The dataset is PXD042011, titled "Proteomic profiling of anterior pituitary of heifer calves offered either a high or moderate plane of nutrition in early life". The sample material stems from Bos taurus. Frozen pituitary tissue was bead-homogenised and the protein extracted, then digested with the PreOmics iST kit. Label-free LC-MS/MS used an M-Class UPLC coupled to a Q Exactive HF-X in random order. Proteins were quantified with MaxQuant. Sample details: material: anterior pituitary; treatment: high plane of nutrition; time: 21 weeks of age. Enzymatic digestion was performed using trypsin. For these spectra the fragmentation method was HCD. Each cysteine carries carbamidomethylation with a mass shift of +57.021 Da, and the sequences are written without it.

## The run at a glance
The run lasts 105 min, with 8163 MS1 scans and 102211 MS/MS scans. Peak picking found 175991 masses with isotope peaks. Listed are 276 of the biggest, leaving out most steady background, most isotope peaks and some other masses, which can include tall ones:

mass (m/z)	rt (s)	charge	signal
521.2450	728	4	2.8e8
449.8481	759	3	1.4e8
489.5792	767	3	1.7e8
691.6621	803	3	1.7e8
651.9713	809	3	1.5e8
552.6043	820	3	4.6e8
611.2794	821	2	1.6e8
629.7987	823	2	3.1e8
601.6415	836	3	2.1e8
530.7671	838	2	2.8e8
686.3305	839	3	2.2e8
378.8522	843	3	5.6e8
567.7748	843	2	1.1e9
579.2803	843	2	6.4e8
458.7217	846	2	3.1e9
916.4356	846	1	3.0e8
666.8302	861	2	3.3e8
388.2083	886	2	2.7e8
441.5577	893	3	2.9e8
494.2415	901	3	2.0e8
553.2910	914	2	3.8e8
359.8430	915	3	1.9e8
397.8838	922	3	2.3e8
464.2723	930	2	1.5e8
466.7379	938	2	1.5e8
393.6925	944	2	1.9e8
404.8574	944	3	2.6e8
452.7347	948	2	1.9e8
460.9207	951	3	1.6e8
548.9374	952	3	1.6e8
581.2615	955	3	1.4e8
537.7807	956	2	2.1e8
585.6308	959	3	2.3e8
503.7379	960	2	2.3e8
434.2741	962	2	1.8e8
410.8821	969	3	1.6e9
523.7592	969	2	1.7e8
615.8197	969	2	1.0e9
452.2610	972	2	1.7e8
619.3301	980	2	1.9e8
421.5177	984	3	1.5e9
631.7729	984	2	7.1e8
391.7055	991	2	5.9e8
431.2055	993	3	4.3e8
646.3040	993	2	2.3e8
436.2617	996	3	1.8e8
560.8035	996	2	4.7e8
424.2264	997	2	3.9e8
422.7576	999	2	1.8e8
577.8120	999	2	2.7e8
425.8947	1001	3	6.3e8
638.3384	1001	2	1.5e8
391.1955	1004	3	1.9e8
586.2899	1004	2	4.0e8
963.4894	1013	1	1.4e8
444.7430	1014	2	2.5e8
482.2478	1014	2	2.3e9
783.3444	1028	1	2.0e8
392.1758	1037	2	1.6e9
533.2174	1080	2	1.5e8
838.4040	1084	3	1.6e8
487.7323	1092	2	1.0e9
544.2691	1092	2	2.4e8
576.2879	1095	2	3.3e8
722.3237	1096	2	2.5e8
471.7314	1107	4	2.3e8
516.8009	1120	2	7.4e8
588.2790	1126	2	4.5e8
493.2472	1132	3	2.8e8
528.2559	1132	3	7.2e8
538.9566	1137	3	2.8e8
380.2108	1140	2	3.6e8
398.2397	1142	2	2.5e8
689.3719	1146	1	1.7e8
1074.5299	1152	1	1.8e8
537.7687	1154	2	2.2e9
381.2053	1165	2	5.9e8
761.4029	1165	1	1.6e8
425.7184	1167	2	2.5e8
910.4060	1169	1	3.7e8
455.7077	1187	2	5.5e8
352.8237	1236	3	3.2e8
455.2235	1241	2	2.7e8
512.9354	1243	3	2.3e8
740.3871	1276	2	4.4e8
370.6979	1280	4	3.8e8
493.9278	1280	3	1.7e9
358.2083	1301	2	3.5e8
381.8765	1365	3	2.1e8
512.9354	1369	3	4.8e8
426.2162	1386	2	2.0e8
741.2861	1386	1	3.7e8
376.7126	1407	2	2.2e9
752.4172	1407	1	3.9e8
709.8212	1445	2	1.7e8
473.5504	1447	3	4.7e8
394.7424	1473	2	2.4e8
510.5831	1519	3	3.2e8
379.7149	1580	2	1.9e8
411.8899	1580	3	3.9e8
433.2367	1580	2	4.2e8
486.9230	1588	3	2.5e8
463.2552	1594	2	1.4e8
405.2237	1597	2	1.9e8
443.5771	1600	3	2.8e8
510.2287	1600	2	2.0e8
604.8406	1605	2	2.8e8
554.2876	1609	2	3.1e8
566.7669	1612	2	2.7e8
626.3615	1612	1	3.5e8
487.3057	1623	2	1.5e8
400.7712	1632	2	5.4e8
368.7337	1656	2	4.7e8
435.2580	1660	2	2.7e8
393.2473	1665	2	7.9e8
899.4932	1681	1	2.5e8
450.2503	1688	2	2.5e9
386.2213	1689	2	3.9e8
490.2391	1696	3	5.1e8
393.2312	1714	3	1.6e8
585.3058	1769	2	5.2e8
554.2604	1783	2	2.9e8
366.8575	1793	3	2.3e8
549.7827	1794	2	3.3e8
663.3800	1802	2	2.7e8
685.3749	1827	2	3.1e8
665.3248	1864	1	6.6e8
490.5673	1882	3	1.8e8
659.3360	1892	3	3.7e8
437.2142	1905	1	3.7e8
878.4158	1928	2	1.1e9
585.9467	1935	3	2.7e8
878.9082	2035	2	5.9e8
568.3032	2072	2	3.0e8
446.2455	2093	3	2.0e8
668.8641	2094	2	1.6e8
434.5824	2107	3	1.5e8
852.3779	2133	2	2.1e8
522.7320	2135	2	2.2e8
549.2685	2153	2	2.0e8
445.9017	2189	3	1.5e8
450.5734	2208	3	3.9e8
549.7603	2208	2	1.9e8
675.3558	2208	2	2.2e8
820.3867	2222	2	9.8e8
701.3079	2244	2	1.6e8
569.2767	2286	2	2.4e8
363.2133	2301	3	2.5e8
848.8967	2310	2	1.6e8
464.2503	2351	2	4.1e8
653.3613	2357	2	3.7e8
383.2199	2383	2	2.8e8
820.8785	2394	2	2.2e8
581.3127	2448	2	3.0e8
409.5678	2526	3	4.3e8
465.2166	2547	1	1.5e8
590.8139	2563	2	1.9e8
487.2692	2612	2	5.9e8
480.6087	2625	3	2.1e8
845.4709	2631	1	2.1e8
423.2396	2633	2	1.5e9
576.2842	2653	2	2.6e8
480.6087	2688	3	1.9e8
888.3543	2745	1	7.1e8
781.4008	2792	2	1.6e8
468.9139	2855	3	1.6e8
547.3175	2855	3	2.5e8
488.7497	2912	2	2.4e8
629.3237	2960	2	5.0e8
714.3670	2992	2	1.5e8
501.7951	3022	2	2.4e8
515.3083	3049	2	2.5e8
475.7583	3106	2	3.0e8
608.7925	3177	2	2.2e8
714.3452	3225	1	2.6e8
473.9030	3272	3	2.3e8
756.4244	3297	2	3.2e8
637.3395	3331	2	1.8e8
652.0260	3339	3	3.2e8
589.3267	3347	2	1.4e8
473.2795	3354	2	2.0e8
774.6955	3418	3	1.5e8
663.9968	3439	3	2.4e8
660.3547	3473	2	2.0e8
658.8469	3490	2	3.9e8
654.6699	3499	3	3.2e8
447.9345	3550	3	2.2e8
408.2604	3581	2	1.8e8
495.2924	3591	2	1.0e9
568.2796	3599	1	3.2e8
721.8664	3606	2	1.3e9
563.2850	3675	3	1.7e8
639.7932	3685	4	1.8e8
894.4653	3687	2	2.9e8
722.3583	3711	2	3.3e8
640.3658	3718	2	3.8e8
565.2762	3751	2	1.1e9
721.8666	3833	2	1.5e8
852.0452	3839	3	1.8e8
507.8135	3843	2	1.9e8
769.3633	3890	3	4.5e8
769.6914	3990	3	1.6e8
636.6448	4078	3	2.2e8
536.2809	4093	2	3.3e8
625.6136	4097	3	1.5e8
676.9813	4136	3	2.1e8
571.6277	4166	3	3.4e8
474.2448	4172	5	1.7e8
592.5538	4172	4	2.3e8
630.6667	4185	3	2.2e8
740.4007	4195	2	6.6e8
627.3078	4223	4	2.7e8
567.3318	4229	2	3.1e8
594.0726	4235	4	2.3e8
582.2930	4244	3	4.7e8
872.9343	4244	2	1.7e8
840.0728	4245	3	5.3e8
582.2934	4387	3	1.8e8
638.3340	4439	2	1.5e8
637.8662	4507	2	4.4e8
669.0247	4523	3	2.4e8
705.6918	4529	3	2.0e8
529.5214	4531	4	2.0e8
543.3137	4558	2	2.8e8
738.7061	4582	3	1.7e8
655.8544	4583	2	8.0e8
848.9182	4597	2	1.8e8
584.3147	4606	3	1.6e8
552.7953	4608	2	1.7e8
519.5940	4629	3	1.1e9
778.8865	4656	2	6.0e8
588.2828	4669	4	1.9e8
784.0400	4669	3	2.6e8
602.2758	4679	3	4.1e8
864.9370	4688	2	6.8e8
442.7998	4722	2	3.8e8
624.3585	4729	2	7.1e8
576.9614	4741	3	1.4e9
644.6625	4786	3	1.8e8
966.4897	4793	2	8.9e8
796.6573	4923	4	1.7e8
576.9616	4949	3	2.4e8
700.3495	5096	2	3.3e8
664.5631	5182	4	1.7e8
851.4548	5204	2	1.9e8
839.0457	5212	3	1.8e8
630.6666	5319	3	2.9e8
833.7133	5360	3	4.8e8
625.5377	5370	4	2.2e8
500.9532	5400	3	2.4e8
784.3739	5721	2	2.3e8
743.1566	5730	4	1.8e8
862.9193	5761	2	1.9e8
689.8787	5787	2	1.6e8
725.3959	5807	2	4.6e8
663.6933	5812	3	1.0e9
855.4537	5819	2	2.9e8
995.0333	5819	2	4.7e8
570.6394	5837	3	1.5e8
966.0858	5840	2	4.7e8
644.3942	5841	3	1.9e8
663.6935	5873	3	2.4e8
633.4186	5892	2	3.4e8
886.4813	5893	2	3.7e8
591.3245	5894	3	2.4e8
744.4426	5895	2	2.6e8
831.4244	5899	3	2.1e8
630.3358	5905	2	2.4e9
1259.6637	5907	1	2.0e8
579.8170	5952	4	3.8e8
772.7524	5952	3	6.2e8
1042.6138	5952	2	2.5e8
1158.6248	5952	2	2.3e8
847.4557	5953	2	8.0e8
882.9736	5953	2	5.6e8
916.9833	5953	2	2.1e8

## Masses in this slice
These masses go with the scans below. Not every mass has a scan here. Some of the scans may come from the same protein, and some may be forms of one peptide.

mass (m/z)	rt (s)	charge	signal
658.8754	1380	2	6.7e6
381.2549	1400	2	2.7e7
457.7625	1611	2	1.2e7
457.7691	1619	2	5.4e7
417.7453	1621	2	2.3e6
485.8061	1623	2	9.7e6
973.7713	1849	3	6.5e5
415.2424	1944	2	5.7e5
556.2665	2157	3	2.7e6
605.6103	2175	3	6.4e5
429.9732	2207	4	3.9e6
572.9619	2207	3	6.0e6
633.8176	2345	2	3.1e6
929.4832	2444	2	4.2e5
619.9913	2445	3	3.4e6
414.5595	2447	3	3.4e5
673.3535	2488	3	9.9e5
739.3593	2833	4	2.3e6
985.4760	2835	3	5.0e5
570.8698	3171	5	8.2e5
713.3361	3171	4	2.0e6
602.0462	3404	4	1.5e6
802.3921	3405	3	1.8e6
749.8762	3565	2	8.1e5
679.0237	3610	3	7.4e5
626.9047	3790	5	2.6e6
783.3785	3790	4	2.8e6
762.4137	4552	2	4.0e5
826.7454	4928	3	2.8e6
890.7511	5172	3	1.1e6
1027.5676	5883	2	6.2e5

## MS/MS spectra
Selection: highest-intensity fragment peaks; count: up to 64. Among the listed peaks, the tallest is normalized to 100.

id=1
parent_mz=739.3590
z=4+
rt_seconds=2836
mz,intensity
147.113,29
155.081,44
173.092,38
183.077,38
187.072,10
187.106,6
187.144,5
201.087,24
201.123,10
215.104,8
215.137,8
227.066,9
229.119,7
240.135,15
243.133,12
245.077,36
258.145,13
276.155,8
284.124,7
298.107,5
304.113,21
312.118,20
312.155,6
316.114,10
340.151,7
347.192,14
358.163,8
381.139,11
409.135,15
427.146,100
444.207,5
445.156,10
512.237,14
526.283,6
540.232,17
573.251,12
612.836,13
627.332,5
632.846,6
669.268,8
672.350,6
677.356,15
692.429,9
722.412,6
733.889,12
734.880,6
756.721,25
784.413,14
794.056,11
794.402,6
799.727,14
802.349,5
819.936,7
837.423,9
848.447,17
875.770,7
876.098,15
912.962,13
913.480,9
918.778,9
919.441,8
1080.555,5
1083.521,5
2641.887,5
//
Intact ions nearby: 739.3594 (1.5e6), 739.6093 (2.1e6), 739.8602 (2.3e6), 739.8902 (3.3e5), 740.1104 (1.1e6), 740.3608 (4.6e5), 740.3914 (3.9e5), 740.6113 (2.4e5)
Explained peaks: 147.113 y1 +K | 276.155 y2 +E | 347.192 y3 +A | 672.350 y6 +PVE | 612.836 y11 2+ | 677.356 y12 2+ +E | 733.889 y13 2+ +L | 784.413 y14 2+ +T | 819.936 y15 2+ +A | 848.447 y16 2+ +G | 912.962 y17 2+ +E | 756.721 y21 3+ | 799.727 y22 3+ +E | 837.423 y23 3+ +L | 875.770 y24 3+ +D | 918.778 y25 3+ +E | 201.087 b2 +EA | 445.156 b4 +ED | 258.145 y2-H2O | 183.077 b2-H2O | 312.118 b3-H2O | 427.146 b4-H2O | 540.232 b5-H2O | 669.268 b6-H2O | 173.092 a2 | 187.072 int(EG) | 187.144 int(TL-CO) | 201.123 int(DL-CO) | 215.137 int(TL) | 227.066 int(ED-H2O) | 229.119 int(DL) | 243.133 int(LE) | 245.077 int(ED) | 316.114 int(AED) | 340.151 int(EDL-H2O) | 358.163 int(EDL) | 444.207 int(GEEK) | 876.098 y24 3+ isotope
Best match: EAEDLEGEEKEGATLEGERPLPVEAEK (prob. 99%)
From: Hepatoma-derived growth factor (HDGF, Q9XSK7)

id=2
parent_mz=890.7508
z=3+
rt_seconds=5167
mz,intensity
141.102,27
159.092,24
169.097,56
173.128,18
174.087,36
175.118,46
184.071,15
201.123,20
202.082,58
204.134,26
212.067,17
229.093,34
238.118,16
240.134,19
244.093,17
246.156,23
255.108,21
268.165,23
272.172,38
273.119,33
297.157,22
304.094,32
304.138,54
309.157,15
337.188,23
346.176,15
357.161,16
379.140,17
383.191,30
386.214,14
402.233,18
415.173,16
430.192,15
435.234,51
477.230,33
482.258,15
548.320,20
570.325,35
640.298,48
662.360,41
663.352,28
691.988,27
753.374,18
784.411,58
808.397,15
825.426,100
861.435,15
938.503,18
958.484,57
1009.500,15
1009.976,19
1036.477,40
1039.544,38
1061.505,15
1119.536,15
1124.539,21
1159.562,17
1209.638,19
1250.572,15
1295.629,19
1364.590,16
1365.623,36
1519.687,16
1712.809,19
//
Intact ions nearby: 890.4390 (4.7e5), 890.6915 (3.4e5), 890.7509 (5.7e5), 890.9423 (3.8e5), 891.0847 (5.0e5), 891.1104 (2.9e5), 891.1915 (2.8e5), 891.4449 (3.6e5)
Explained peaks: 204.134 y2 +GK | 477.230 y5 +GTD | 640.298 y6 +Y | 753.374 y7 +I | 1295.629 y12 | 1519.687 y14 +SH | 1009.976 y18 2+ | 202.082 b2 +NS | 273.119 b3 +A | 808.397 y15-NH3 2+ | 184.071 b2-H2O | 255.108 b3-H2O | 174.087 a2 | 379.140 int(ACF)
Best match: NSACFACILLSHGEENLIYGTDGK isolated at M+1 (prob. 90%)
From: Caspase-3 (CASP7, A0AAA9S706)

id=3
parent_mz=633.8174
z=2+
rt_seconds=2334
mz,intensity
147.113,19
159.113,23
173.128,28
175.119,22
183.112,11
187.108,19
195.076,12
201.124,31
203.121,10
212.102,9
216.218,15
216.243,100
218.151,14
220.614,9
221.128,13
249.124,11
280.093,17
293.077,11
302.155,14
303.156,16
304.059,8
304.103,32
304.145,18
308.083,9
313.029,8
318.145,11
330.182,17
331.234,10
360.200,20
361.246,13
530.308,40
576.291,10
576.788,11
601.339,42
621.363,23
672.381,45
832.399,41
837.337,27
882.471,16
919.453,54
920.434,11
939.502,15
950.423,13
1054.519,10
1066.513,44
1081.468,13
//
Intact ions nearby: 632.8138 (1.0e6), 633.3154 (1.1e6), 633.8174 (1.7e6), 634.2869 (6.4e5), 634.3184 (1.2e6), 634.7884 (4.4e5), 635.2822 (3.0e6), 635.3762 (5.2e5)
Explained peaks: 175.119 y1 +R | 360.200 y3 +GQ | 530.308 y5 +GL | 601.339 y6 +A | 672.381 y7 +A | 1066.513 y10 +FSC | 201.124 b2 +VT | 183.112 b2-H2O | 330.182 b3-H2O | 173.128 a2 | 221.128 int(TF-CO) | 249.124 int(TF)
Best match: VTFSCAAGLGQR (prob. 99%)
From: Dynactin subunit 1 (DCTN1, A0A3Q1LJA4)

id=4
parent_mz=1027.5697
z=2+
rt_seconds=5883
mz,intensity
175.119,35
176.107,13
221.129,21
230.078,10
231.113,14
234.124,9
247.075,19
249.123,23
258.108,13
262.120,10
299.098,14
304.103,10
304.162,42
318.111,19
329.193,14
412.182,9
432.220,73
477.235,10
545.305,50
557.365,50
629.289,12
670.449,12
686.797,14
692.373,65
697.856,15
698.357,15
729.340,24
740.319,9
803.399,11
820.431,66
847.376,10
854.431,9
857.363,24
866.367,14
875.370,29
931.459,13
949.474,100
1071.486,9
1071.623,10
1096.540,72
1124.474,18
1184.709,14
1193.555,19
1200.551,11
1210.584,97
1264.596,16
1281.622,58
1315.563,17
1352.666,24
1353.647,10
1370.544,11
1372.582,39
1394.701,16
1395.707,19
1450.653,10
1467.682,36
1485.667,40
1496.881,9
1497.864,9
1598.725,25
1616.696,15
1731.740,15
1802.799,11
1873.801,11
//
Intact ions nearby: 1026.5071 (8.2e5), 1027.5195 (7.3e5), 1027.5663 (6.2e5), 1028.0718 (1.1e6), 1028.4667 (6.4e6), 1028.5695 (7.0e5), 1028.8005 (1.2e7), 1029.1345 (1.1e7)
Explained peaks: 557.365 y5 | 670.449 y6 +I | 1071.623 y10 | 1184.709 y11 +I | 1496.881 y14 +AQL | 230.078 b2 +ND | 629.289 b6 | 299.098 b3-H2O | 412.182 b4-H2O | 740.319 b7-NH3 | 1210.584 b11-H2O
Best match: NDSLQAQLINMGVIPTLVK (prob. 90%)
From: Rap1 GTPase-GDP dissociation stimulator 1 (RAP1GDS1, Q04173)
Probably mixed in: FTLDCTHPVEDGIMDAANFEQFLQER (3+, m/z 1028.47): 175.119 y1 | 249.123 b2 | 304.162 y2 | 432.220 y3 | 477.235 b4 | 545.305 y4 | 692.373 y5 | 820.431 y6 | 875.370 b7 | 949.474 y7 | 1071.486 b9 | 1096.540 y8 | 1281.622 y10 | 1315.563 b11 | 1352.666 y11 | 1372.582 b12 | 1467.682 y12 | 1485.667 b13 | 1598.725 y13 | 1731.740 b15 | 1873.801 b17

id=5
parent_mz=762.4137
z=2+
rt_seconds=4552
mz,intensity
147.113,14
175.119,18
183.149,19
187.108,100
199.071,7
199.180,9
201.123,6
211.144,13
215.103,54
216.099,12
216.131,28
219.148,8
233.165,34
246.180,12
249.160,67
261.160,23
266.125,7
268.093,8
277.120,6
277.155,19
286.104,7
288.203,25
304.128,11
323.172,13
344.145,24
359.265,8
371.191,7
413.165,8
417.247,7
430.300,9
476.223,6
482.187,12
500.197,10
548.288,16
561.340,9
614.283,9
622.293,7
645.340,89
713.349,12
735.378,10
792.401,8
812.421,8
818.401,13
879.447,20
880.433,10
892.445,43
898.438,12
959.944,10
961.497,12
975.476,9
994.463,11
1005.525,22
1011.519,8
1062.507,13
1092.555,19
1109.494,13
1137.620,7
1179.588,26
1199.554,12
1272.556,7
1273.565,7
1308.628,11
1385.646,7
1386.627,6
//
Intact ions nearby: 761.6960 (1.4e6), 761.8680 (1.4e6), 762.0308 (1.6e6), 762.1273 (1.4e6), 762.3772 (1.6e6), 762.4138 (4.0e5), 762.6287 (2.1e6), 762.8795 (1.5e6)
Explained peaks: 147.113 y1 +K | 359.265 y3 +VL | 430.300 y4 +A | 187.108 b2 +SV | 735.378 b7 | 994.463 b10 +SGD
Best match: SVTFSRGSGDVAVLK isolated at M+1 (prob. 80%)
From: Myosin IF (MYO1F, F1MMC7), if the peptide is right

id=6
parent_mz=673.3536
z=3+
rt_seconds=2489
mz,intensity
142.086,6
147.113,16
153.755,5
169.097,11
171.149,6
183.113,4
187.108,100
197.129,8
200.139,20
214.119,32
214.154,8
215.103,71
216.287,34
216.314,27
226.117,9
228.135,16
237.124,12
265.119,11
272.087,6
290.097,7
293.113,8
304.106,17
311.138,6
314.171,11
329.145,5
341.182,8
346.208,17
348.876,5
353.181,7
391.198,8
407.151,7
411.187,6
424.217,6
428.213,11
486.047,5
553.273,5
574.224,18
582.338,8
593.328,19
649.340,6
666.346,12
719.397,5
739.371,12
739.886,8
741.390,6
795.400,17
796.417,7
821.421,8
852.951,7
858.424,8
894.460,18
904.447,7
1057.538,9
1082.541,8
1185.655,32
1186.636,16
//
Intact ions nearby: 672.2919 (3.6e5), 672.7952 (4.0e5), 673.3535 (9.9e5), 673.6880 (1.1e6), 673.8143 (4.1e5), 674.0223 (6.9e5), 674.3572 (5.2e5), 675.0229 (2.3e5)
Explained peaks: 147.113 y1 +K | 346.208 y3 +AQ | 582.338 y5 +HV | 719.397 y6 +H | 1185.655 y10 | 593.328 y10 2+ | 739.371 y12 2+ +YE | 852.951 y14 2+ +NI | 215.103 b2 +DV | 314.171 b3 +V | 428.213 b4 +N | 649.340 y11-NH3 2+ | 411.187 b4-NH3 | 187.108 a2 | 200.139 int(NI-CO) | 214.119 int(VN) | 226.117 int(PQ) | 228.135 int(NI) | 265.119 int(YE-CO) | 293.113 int(YE) | 391.198 int(NIY)
Best match: DVVNIYEPQLQHHVAQK (prob. 99%)
From: UDP-N-acetylhexosamine pyrophosphorylase (UAP1, F1MJP7)
Probably mixed in: SDSYVELSQYR (2+, m/z 673.81): 290.097 b3 | 553.273 y4 | 795.400 y6 | 1057.538 y8

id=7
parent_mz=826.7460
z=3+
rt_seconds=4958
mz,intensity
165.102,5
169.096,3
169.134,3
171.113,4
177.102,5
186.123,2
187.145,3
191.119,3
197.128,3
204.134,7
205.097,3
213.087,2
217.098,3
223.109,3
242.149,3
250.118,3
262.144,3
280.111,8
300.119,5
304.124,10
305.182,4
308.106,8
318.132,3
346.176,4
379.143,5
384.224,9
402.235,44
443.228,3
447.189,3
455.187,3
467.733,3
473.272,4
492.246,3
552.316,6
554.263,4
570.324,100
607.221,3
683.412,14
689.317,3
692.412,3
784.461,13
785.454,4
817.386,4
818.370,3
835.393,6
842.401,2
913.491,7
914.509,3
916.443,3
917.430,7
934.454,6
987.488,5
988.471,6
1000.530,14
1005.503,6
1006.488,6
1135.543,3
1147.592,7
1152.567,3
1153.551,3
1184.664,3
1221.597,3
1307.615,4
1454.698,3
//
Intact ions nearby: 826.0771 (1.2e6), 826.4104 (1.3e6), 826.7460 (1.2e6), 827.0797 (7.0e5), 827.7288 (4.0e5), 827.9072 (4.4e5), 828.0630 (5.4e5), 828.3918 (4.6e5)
Explained peaks: no ion series assigned
Best match: unidentified

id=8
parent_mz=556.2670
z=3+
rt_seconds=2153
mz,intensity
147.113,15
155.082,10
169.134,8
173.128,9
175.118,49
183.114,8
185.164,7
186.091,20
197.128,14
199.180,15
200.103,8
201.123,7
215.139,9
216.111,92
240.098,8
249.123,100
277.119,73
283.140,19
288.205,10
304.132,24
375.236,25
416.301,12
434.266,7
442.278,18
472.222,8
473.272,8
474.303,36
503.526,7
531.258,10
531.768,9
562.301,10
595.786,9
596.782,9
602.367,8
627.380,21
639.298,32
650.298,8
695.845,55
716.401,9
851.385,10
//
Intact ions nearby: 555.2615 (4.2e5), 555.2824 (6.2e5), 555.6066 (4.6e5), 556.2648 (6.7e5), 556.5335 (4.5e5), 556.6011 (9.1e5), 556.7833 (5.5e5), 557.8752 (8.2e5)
Explained peaks: 175.118 y1 +R | 288.205 y2 +L | 442.278 y4 +PG | 531.258 y9 2+ | 595.786 y10 2+ +E | 639.298 y11 2+ +S | 695.845 y12 2+ +L | 277.119 b2 +FE | 249.123 a2 | 155.082 int(PG) | 173.128 int(LS-CO) | 183.114 int(LS-H2O) | 201.123 int(LS)
Best match: FELSESCSERPGLR (prob. 99%)
From: Dynactin subunit 1 (DCTN1, A0A3Q1LJA4)

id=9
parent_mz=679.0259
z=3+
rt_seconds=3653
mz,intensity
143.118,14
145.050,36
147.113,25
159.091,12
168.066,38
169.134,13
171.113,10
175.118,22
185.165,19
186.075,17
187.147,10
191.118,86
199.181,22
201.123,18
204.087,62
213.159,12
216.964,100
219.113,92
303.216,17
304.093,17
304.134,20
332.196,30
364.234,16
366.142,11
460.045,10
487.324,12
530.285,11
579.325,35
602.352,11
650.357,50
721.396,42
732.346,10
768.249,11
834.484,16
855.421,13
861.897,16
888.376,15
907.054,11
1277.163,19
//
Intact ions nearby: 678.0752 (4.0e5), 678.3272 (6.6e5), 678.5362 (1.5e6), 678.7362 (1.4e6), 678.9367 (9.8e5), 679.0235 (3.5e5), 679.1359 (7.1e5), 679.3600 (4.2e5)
Explained peaks: 175.118 y1 +R | 579.325 y5 | 650.357 y6 +A | 721.396 y7 +A | 834.484 y8 +L | 201.123 b2 +LS
Best match: LSLPPHEGPGSELAAGALYR (prob. 90%)
From: a variant or close relative of Dynactin subunit 1 (DCTN1, A0A3Q1LJA4)

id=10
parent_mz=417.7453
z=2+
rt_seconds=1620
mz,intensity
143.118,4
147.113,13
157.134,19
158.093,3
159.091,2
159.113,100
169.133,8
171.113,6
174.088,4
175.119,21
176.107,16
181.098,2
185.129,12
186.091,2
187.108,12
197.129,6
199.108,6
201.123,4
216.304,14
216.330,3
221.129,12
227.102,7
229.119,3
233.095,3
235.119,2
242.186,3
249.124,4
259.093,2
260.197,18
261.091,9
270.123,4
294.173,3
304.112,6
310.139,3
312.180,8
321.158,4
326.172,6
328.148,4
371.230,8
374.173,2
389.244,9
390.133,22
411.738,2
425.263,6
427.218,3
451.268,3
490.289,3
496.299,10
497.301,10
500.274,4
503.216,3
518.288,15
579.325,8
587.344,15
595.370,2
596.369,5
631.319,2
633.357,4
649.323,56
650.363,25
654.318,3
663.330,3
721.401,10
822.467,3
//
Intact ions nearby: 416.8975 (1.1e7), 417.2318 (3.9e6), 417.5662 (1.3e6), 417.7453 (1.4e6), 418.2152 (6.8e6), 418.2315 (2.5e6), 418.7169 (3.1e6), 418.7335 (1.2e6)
Against scan 9, the neutral mass is about 1200.58 Da lighter. Recurring here: that scan's y1, y5, y6 and y7.
Explained peaks: 175.119 y1 +R | 451.268 y3 +LY | 579.325 y5 +GA | 650.363 y6 +A | 721.401 y7 +A | 185.129 b2 +LA | 158.093 y1-NH3 | 321.158 y2-NH3 | 157.134 a2
Best match: LAAGALYR (prob. 99%)
From: Dynactin subunit 1 (DCTN1, A0A3Q1LJA4)
Probably mixed in: TPVEPEVAIHR (3+, m/z 416.56): 199.108 b2 | 312.180 y2 | 425.263 y3 | 427.218 b4 | 496.299 y4 | 595.370 y5

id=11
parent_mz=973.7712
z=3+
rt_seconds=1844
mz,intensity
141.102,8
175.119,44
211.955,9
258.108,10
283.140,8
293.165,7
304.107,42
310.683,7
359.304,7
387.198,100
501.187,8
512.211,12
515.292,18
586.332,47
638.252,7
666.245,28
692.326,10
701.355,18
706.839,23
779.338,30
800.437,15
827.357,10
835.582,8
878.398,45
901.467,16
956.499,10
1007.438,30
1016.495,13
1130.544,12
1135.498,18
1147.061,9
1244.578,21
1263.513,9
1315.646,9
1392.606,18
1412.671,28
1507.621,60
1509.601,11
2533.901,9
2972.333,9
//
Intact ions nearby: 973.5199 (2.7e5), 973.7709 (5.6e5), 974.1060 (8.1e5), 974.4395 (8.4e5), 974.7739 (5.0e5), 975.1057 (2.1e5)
Explained peaks: 175.119 y1 +R | 387.198 y3 +PD | 515.292 y4 +K | 586.332 y5 +A | 701.355 y6 +D | 800.437 y7 +V | 901.467 y8 +T | 1016.495 y9 +D | 1130.544 y10 +N | 1244.578 y11 +N | 1315.646 y12 +A | 1412.671 y13 +P | 706.839 y13 2+ | 666.245 b6 | 779.338 b7 +I | 878.398 b8 +V | 1007.438 b9 +E | 1135.498 b10 +Q | 1392.606 b13 +GAE | 1507.621 b14 +D | 638.252 a6 | 258.108 int(EQ) | 283.140 int(PAN) | 512.211 int(PANND)
Best match: (ac)-ADDQGHIVEQGAEDPANNDTVDAKPDR (prob. 99%)
From: Caspase-3 (CASP7, A0AAA9S706)

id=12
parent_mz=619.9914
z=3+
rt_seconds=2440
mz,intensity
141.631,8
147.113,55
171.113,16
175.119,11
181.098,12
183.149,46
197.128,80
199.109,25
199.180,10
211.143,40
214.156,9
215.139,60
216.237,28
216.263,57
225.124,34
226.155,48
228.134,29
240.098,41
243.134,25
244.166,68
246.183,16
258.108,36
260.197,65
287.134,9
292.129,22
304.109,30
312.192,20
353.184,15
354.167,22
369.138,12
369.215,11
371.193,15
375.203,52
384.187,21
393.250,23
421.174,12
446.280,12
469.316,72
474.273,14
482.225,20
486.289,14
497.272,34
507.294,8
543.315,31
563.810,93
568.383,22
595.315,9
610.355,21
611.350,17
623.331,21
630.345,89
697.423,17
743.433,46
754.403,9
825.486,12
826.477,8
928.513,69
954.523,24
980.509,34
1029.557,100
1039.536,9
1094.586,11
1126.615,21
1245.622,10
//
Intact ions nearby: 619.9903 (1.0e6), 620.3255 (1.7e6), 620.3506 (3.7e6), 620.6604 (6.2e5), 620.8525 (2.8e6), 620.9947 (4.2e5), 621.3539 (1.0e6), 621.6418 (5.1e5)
Explained peaks: 147.113 y1 +K | 244.166 y2 +P | 469.316 y4 +PK | 568.383 y5 +V | 697.423 y6 +E | 825.486 y7 +Q | 954.523 y8 +E | 623.331 y10 2+ +YQ | 243.134 b2 +EL | 226.155 y2-H2O | 225.124 b2-H2O | 354.167 b3-H2O | 482.225 b4-H2O | 595.315 b5-H2O | 215.139 a2 | 353.184 int(LEQ-H2O) | 371.193 int(LEQ) | 421.174 int(YQE)
Best match: ELEQLYQEQEVPKPK (prob. 99%)
From: Pyridoxine-5'-phosphate oxidase (PNPO, Q5E9K3)

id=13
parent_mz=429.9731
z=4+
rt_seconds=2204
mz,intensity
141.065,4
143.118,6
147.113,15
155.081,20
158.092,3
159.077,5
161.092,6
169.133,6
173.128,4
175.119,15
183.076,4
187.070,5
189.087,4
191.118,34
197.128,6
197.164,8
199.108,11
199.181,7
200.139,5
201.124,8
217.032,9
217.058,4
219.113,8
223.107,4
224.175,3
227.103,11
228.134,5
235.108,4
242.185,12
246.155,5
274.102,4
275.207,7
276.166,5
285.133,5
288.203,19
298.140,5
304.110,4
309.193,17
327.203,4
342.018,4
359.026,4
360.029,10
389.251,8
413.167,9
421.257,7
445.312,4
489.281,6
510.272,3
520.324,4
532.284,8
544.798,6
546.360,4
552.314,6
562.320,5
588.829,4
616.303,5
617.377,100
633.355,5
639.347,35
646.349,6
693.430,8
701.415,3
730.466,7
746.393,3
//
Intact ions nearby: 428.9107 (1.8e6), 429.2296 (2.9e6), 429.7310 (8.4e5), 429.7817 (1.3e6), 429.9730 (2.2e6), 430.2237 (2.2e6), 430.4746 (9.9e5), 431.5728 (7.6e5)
Explained peaks: 147.113 y1 +K | 275.207 y2 +K | 445.312 y4 +GI | 546.360 y5 +T | 693.430 y6 +F | 489.281 y8 2+ +FH | 588.829 y10 2+ +AQ | 646.349 y11 2+ +D | 746.393 y13 2+ +EA | 544.798 y9-NH3 2+
Best match: AGPEADAQFHFTGIKK (prob. 90%)
From: ATP synthase F(0) complex subunit k, mitochondrial (ATP5MK, Q3ZBI7)

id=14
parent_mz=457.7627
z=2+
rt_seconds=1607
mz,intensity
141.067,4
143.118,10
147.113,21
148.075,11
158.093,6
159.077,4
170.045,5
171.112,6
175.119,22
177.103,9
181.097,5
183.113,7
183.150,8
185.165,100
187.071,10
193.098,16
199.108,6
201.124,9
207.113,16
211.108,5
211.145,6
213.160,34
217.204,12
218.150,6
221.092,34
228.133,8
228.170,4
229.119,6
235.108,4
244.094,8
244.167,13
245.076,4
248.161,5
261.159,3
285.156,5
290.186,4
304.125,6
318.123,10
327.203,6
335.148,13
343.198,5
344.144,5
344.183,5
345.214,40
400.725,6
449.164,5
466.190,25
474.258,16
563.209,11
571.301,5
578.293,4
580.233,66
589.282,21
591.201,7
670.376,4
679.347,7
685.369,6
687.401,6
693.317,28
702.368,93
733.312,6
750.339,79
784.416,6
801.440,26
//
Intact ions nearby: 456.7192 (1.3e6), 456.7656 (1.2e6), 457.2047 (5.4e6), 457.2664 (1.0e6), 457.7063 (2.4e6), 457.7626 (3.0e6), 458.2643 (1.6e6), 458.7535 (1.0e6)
Explained peaks: 147.113 y1 +K | 248.161 y2 +T | 345.214 y3 +P | 474.258 y4 +E | 589.282 y5 +D | 702.368 y6 +I | 801.440 y7 +V | 213.160 b2 +LV | 327.203 y3-H2O | 229.119 y4-NH3 2+ | 784.416 y7-NH3 | 185.165 a2
Best match: LVIDEPTK (prob. 99%)
From: Hepatoma-derived growth factor (HDGF, Q9XSK7)
Probably mixed in: YGLNMCR (2+, m/z 457.20): 175.119 y1 | 221.092 b2 | 335.148 y2 | 466.190 y3 | 580.233 y4 | 693.317 y5 | 750.339 y6

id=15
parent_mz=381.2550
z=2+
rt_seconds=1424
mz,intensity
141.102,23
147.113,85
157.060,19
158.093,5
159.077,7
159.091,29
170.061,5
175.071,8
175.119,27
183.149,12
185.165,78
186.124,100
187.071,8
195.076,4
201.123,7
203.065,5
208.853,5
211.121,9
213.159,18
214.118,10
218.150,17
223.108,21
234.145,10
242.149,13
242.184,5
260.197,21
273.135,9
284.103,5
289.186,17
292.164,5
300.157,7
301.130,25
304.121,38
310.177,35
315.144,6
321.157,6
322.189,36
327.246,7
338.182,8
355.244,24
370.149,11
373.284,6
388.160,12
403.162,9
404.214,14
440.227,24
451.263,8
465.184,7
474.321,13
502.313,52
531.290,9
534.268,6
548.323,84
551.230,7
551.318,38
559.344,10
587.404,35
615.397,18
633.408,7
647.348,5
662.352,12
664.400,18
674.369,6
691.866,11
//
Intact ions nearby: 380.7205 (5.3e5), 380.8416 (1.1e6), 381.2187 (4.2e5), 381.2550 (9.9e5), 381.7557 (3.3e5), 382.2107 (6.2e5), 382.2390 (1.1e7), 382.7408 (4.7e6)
Explained peaks: no ion series assigned
Best match: no peptide assigned

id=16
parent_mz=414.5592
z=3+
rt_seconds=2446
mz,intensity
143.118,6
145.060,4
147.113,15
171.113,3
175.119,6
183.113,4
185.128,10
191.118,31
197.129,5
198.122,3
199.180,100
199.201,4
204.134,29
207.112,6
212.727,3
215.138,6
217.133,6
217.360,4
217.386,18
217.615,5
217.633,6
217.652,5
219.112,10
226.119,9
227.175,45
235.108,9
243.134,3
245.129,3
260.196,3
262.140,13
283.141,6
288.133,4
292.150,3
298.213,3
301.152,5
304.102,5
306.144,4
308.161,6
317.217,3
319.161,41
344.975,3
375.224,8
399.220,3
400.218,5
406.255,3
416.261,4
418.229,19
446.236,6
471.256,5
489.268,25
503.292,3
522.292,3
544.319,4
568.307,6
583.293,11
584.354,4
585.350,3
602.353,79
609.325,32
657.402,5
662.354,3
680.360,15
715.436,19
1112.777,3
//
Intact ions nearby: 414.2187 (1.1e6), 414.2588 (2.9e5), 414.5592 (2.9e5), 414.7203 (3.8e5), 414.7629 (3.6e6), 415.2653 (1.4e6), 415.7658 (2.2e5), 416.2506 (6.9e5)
Explained peaks: no ion series assigned
Best match: unassigned

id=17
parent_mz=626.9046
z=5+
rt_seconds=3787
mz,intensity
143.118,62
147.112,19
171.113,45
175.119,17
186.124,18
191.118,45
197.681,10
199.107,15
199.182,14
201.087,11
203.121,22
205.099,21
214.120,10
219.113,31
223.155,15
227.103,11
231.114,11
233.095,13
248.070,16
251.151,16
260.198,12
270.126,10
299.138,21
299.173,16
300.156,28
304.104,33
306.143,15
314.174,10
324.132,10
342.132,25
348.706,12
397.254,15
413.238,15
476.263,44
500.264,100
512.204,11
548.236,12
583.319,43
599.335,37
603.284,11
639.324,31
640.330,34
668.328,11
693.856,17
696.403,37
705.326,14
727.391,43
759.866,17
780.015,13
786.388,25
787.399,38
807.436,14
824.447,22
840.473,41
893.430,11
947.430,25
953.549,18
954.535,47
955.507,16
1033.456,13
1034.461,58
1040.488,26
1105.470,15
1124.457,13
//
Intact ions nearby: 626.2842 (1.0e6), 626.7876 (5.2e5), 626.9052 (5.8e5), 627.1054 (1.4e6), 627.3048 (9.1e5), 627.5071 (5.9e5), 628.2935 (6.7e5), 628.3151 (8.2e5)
Explained peaks: 147.112 y1 +K | 260.198 y2 +I | 397.254 y3 +H | 583.319 y5 +AD | 696.403 y6 +L | 348.706 y6 2+ | 824.447 y7 +Q | 955.507 y8 +M | 705.326 b5 | 603.284 b9 2+ | 759.866 b12 2+ +LAE | 807.436 y7-NH3 | 299.138 a2
Best match: YYQHLYSIHLAEQPEDSTMQLADHIK (prob. 90%)
From: Dynactin subunit 1 (DCTN1, A0A3Q1LJA4)
Probably mixed in: VAEILQVPPMR (2+, m/z 626.86): 171.113 b2 | 175.119 y1 | 300.156 b3 | 413.238 b4 | 500.264 y4 | 599.335 y5 | 727.391 y6 | 840.473 y7

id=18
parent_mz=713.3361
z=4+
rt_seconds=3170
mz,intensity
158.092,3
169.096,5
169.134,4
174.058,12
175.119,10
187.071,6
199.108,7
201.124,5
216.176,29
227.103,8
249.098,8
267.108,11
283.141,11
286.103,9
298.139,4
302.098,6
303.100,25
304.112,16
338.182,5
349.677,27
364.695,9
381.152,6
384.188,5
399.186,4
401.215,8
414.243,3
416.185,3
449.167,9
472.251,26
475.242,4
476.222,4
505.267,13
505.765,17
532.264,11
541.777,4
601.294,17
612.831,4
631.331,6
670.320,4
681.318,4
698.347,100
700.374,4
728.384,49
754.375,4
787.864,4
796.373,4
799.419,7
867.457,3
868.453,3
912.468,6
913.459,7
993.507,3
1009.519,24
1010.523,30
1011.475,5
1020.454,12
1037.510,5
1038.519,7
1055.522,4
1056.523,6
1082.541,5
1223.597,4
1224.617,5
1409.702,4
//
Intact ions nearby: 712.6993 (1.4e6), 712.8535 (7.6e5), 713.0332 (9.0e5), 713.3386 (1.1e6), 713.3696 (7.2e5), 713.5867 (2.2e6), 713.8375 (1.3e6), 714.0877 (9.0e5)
Explained peaks: 175.119 y1 +R | 401.215 y3 +PE | 472.251 y4 +A | 601.294 y5 +E | 698.347 y6 +P | 349.677 y6 2+ | 267.108 b2 +EH | 381.152 b3 +N | 796.373 b13 2+ | 1020.454 b17 2+ | 158.092 y1-NH3 | 384.188 y3-NH3 | 681.318 y6-NH3 | 249.098 b2-H2O | 476.222 b4-H2O | 787.864 b13-NH3 2+ | 298.139 int(PEA) | 302.098 int(EDG) | 449.167 int(FGED)
Best match: EHNIKKEDGTFYEFGEDIPEAPER (prob. 90%)
From: Asparagine--tRNA ligase, cytoplasmic (NARS, Q2KJG3)

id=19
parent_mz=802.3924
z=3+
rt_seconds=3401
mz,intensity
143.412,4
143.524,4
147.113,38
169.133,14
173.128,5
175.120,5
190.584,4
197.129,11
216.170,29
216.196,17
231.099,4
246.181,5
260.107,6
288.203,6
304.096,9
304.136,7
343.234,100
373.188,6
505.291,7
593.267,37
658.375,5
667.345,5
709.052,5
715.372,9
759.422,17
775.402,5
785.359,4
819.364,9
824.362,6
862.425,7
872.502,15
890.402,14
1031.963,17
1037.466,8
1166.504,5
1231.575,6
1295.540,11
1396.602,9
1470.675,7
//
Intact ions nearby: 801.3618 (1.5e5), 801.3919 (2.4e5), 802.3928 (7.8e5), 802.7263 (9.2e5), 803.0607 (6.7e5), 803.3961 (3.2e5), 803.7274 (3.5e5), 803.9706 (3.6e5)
Explained peaks: 147.113 y1 +K | 246.181 y2 +V | 343.234 y3 +P | 658.375 y6 +SLD | 759.422 y7 +T | 872.502 y8 +L | 505.291 y9 2+ +H | 593.267 b5 | 819.364 b7 +PE | 890.402 b8 +A | 1037.466 b9 +F | 1166.504 b10 +E | 1295.540 b11 +E | 1396.602 b12 +T | 1031.963 b18 2+ | 169.133 int(PV-CO) | 197.129 int(PV) | 231.099 int(ET)
Best match: TYRGDPEAFEETHLTSLDPVK (prob. 99%)
From: Pyridoxine-5'-phosphate oxidase (PNPO, Q5E9K3)

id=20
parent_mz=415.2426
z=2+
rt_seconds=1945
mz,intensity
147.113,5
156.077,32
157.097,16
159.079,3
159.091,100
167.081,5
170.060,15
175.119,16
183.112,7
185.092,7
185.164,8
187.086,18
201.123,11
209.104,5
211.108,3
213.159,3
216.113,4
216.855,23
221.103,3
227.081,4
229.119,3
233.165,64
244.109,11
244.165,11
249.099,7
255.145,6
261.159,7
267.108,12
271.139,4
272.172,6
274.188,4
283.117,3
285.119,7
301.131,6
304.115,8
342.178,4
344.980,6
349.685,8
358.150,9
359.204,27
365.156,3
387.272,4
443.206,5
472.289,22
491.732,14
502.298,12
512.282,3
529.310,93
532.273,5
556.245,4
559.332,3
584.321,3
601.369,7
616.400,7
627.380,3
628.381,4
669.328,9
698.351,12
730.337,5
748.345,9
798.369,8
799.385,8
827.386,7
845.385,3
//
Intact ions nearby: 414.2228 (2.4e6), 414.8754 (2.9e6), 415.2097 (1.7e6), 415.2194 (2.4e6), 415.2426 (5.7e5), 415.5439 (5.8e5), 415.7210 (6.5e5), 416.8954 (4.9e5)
Explained peaks: 175.119 y1 +R | 274.188 y2 +V | 387.272 y3 +I | 502.298 y4 +D | 601.369 y5 +V | 229.119 b2 +EV | 211.108 b2-H2O | 201.123 a2
Best match: EVVDIVR (prob. 90%)
From: Phytanoyl-CoA dioxygenase, peroxisomal (PHYH, O18778)
Probably mixed in: GGWGISPR (2+, m/z 415.22): 272.172 y2 | 301.131 b3 | 358.150 b4 | 359.204 y3 | 472.289 y4 | 529.310 y5

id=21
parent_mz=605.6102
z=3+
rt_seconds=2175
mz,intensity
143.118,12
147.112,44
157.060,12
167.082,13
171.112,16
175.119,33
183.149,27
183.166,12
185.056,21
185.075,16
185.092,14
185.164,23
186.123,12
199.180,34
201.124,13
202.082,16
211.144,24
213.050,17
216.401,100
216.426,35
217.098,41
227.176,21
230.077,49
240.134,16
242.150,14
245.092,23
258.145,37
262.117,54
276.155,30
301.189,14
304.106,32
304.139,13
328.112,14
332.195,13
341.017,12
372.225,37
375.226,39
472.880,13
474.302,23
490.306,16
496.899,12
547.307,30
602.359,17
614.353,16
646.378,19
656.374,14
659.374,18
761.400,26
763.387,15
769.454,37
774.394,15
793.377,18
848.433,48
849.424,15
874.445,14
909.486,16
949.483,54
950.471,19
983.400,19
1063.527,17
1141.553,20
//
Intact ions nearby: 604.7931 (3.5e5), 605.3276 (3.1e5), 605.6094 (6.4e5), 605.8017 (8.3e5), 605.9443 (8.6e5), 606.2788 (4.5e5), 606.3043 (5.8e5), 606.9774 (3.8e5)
Explained peaks: 147.112 y1 +K | 276.155 y2 +E | 375.226 y3 +V | 659.374 y6 +NGI | 774.394 y7 +D | 1141.553 y10 +HMV | 793.377 y14 2+ | 230.077 b2 +ND | 258.145 y2-H2O | 213.050 b2-NH3 | 202.082 a2
Best match: NDGNCIHMVDNGIVEK (prob. 90%)
From: Rap1 GTPase-GDP dissociation stimulator 1 (RAP1GDS1, Q04173)
Probably mixed in: FNTSDVSAIEK (2+, m/z 605.80): 262.117 b2 | 547.307 y5 | 646.378 y6 | 761.400 y7 | 848.433 y8 | 949.483 y9 | 1063.527 y10

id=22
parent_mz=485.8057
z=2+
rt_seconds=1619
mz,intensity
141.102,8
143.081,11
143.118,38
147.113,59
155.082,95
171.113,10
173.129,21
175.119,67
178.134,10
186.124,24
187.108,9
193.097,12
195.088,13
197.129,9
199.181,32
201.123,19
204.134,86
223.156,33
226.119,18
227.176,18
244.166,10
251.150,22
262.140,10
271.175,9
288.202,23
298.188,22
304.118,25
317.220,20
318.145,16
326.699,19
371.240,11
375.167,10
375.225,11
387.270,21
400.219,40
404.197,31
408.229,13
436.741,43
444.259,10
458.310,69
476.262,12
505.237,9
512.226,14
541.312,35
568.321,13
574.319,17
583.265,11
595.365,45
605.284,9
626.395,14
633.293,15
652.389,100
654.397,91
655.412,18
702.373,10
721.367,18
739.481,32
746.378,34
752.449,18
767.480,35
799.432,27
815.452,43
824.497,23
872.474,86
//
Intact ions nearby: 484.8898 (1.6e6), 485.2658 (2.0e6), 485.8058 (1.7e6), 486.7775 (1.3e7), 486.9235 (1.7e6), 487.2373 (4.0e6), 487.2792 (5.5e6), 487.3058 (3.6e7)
Explained peaks: 147.113 y1 +K | 204.134 y2 +G | 317.220 y3 +I | 541.312 b5 | 654.397 b6 +L | 767.480 b7 +I | 824.497 b8 +G | 186.124 y2-H2O | 187.108 y2-NH3 | 371.240 a3 | 739.481 a7
Best match: RLEAALIGK (prob. 95%)
From: Dipeptidyl peptidase 2 (DPP7, A6QNX2)

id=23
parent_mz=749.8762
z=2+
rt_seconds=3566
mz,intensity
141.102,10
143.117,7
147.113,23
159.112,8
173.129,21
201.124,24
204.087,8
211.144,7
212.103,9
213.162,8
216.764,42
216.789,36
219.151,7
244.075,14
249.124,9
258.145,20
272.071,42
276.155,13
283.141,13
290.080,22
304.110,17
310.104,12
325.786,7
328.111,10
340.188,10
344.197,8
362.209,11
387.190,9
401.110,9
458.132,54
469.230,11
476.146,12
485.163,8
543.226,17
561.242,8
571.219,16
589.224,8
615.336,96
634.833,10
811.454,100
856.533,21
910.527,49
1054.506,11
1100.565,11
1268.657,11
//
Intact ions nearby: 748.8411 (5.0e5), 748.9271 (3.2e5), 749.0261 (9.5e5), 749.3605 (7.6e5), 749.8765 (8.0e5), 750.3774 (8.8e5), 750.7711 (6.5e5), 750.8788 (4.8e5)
Explained peaks: 147.113 y1 +K | 276.155 y2 +E | 615.336 y5 +PLE | 811.454 y7 +PV | 910.527 y8 +V | 290.080 b2 +EC | 476.146 b4 +EG | 589.224 b5 +I | 258.145 y2-H2O | 387.190 y3-H2O | 272.071 b2-H2O | 401.110 b3-H2O | 458.132 b4-H2O | 571.219 b5-H2O | 211.144 int(PL) | 213.162 int(IV) | 340.188 int(PLE) | 469.230 int(PLEE)
Best match: ECEGIVPVPLEEK (prob. 99%)
From: Small ribosomal subunit protein bS6m (MRPS6, P82931)

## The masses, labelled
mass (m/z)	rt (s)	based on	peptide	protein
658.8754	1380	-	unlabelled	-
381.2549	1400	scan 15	unlabelled	-
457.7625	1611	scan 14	LVIDEPTK	HDGF
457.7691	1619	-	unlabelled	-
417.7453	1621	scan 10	LAAGALYR	DCTN1
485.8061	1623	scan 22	RLEAALIGK	DPP7
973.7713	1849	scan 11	(ac)-ADDQGHIVEQGAEDPANNDTVDAKPDR	CASP7
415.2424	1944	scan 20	EVVDIVR	PHYH
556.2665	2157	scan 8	FELSESCSERPGLR	DCTN1
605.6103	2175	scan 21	NDGNCIHMVDNGIVEK	RAP1GDS1
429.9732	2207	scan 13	AGPEADAQFHFTGIKK	ATP5MK
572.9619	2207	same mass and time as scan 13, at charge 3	AGPEADAQFHFTGIKK	ATP5MK
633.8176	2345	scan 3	VTFSCAAGLGQR	DCTN1
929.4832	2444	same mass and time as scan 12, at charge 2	ELEQLYQEQEVPKPK	PNPO
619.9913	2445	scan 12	ELEQLYQEQEVPKPK	PNPO
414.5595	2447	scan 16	unlabelled	-
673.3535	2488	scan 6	DVVNIYEPQLQHHVAQK	UAP1
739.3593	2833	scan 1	EAEDLEGEEKEGATLEGERPLPVEAEK	HDGF
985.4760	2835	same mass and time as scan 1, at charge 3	EAEDLEGEEKEGATLEGERPLPVEAEK	HDGF
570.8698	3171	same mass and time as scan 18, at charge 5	EHNIKKEDGTFYEFGEDIPEAPER	NARS
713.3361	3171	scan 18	EHNIKKEDGTFYEFGEDIPEAPER	NARS
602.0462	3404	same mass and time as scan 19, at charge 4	TYRGDPEAFEETHLTSLDPVK	PNPO
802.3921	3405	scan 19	TYRGDPEAFEETHLTSLDPVK	PNPO
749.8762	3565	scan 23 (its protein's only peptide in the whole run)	ECEGIVPVPLEEK	MRPS6 (rests on one peptide)
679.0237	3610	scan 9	LSLPPHEGPGSELAAGALYR	a variant or close relative of DCTN1
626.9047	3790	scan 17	YYQHLYSIHLAEQPEDSTMQLADHIK	DCTN1
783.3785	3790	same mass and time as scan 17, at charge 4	YYQHLYSIHLAEQPEDSTMQLADHIK	DCTN1
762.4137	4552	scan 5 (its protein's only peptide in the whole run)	SVTFSRGSGDVAVLK isolated at M+1 (uncertain)	MYO1F, if the peptide is right (rests on one peptide)
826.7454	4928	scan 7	unlabelled	-
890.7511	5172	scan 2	NSACFACILLSHGEENLIYGTDGK isolated at M+1	CASP7
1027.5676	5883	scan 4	NDSLQAQLINMGVIPTLVK	RAP1GDS1

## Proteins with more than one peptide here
- Scans 1 and 14: 2 peptides of Hepatoma-derived growth factor (HDGF, Q9XSK7). These scans cover residues 139-146 and 171-197 of its 239 residues.
- Scans 2 and 11: 2 peptides of Caspase-3 (CASP7, A0AAA9S706). These scans cover residues 2-28 and 161-184 of its 329 residues.
- Scans 3, 8, 9, 10 and 17: 5 peptides of Dynactin subunit 1 (DCTN1, A0A3Q1LJA4) or of its close relatives.
- Scans 4 and 21: 2 peptides of Rap1 GTPase-GDP dissociation stimulator 1 (RAP1GDS1, Q04173). These scans cover residues 170-188 and 347-362 of its 608 residues.
- Scans 12 and 19: 2 peptides of Pyridoxine-5'-phosphate oxidase (PNPO, Q5E9K3). These scans cover residues 40-60 and 190-204 of its 261 residues.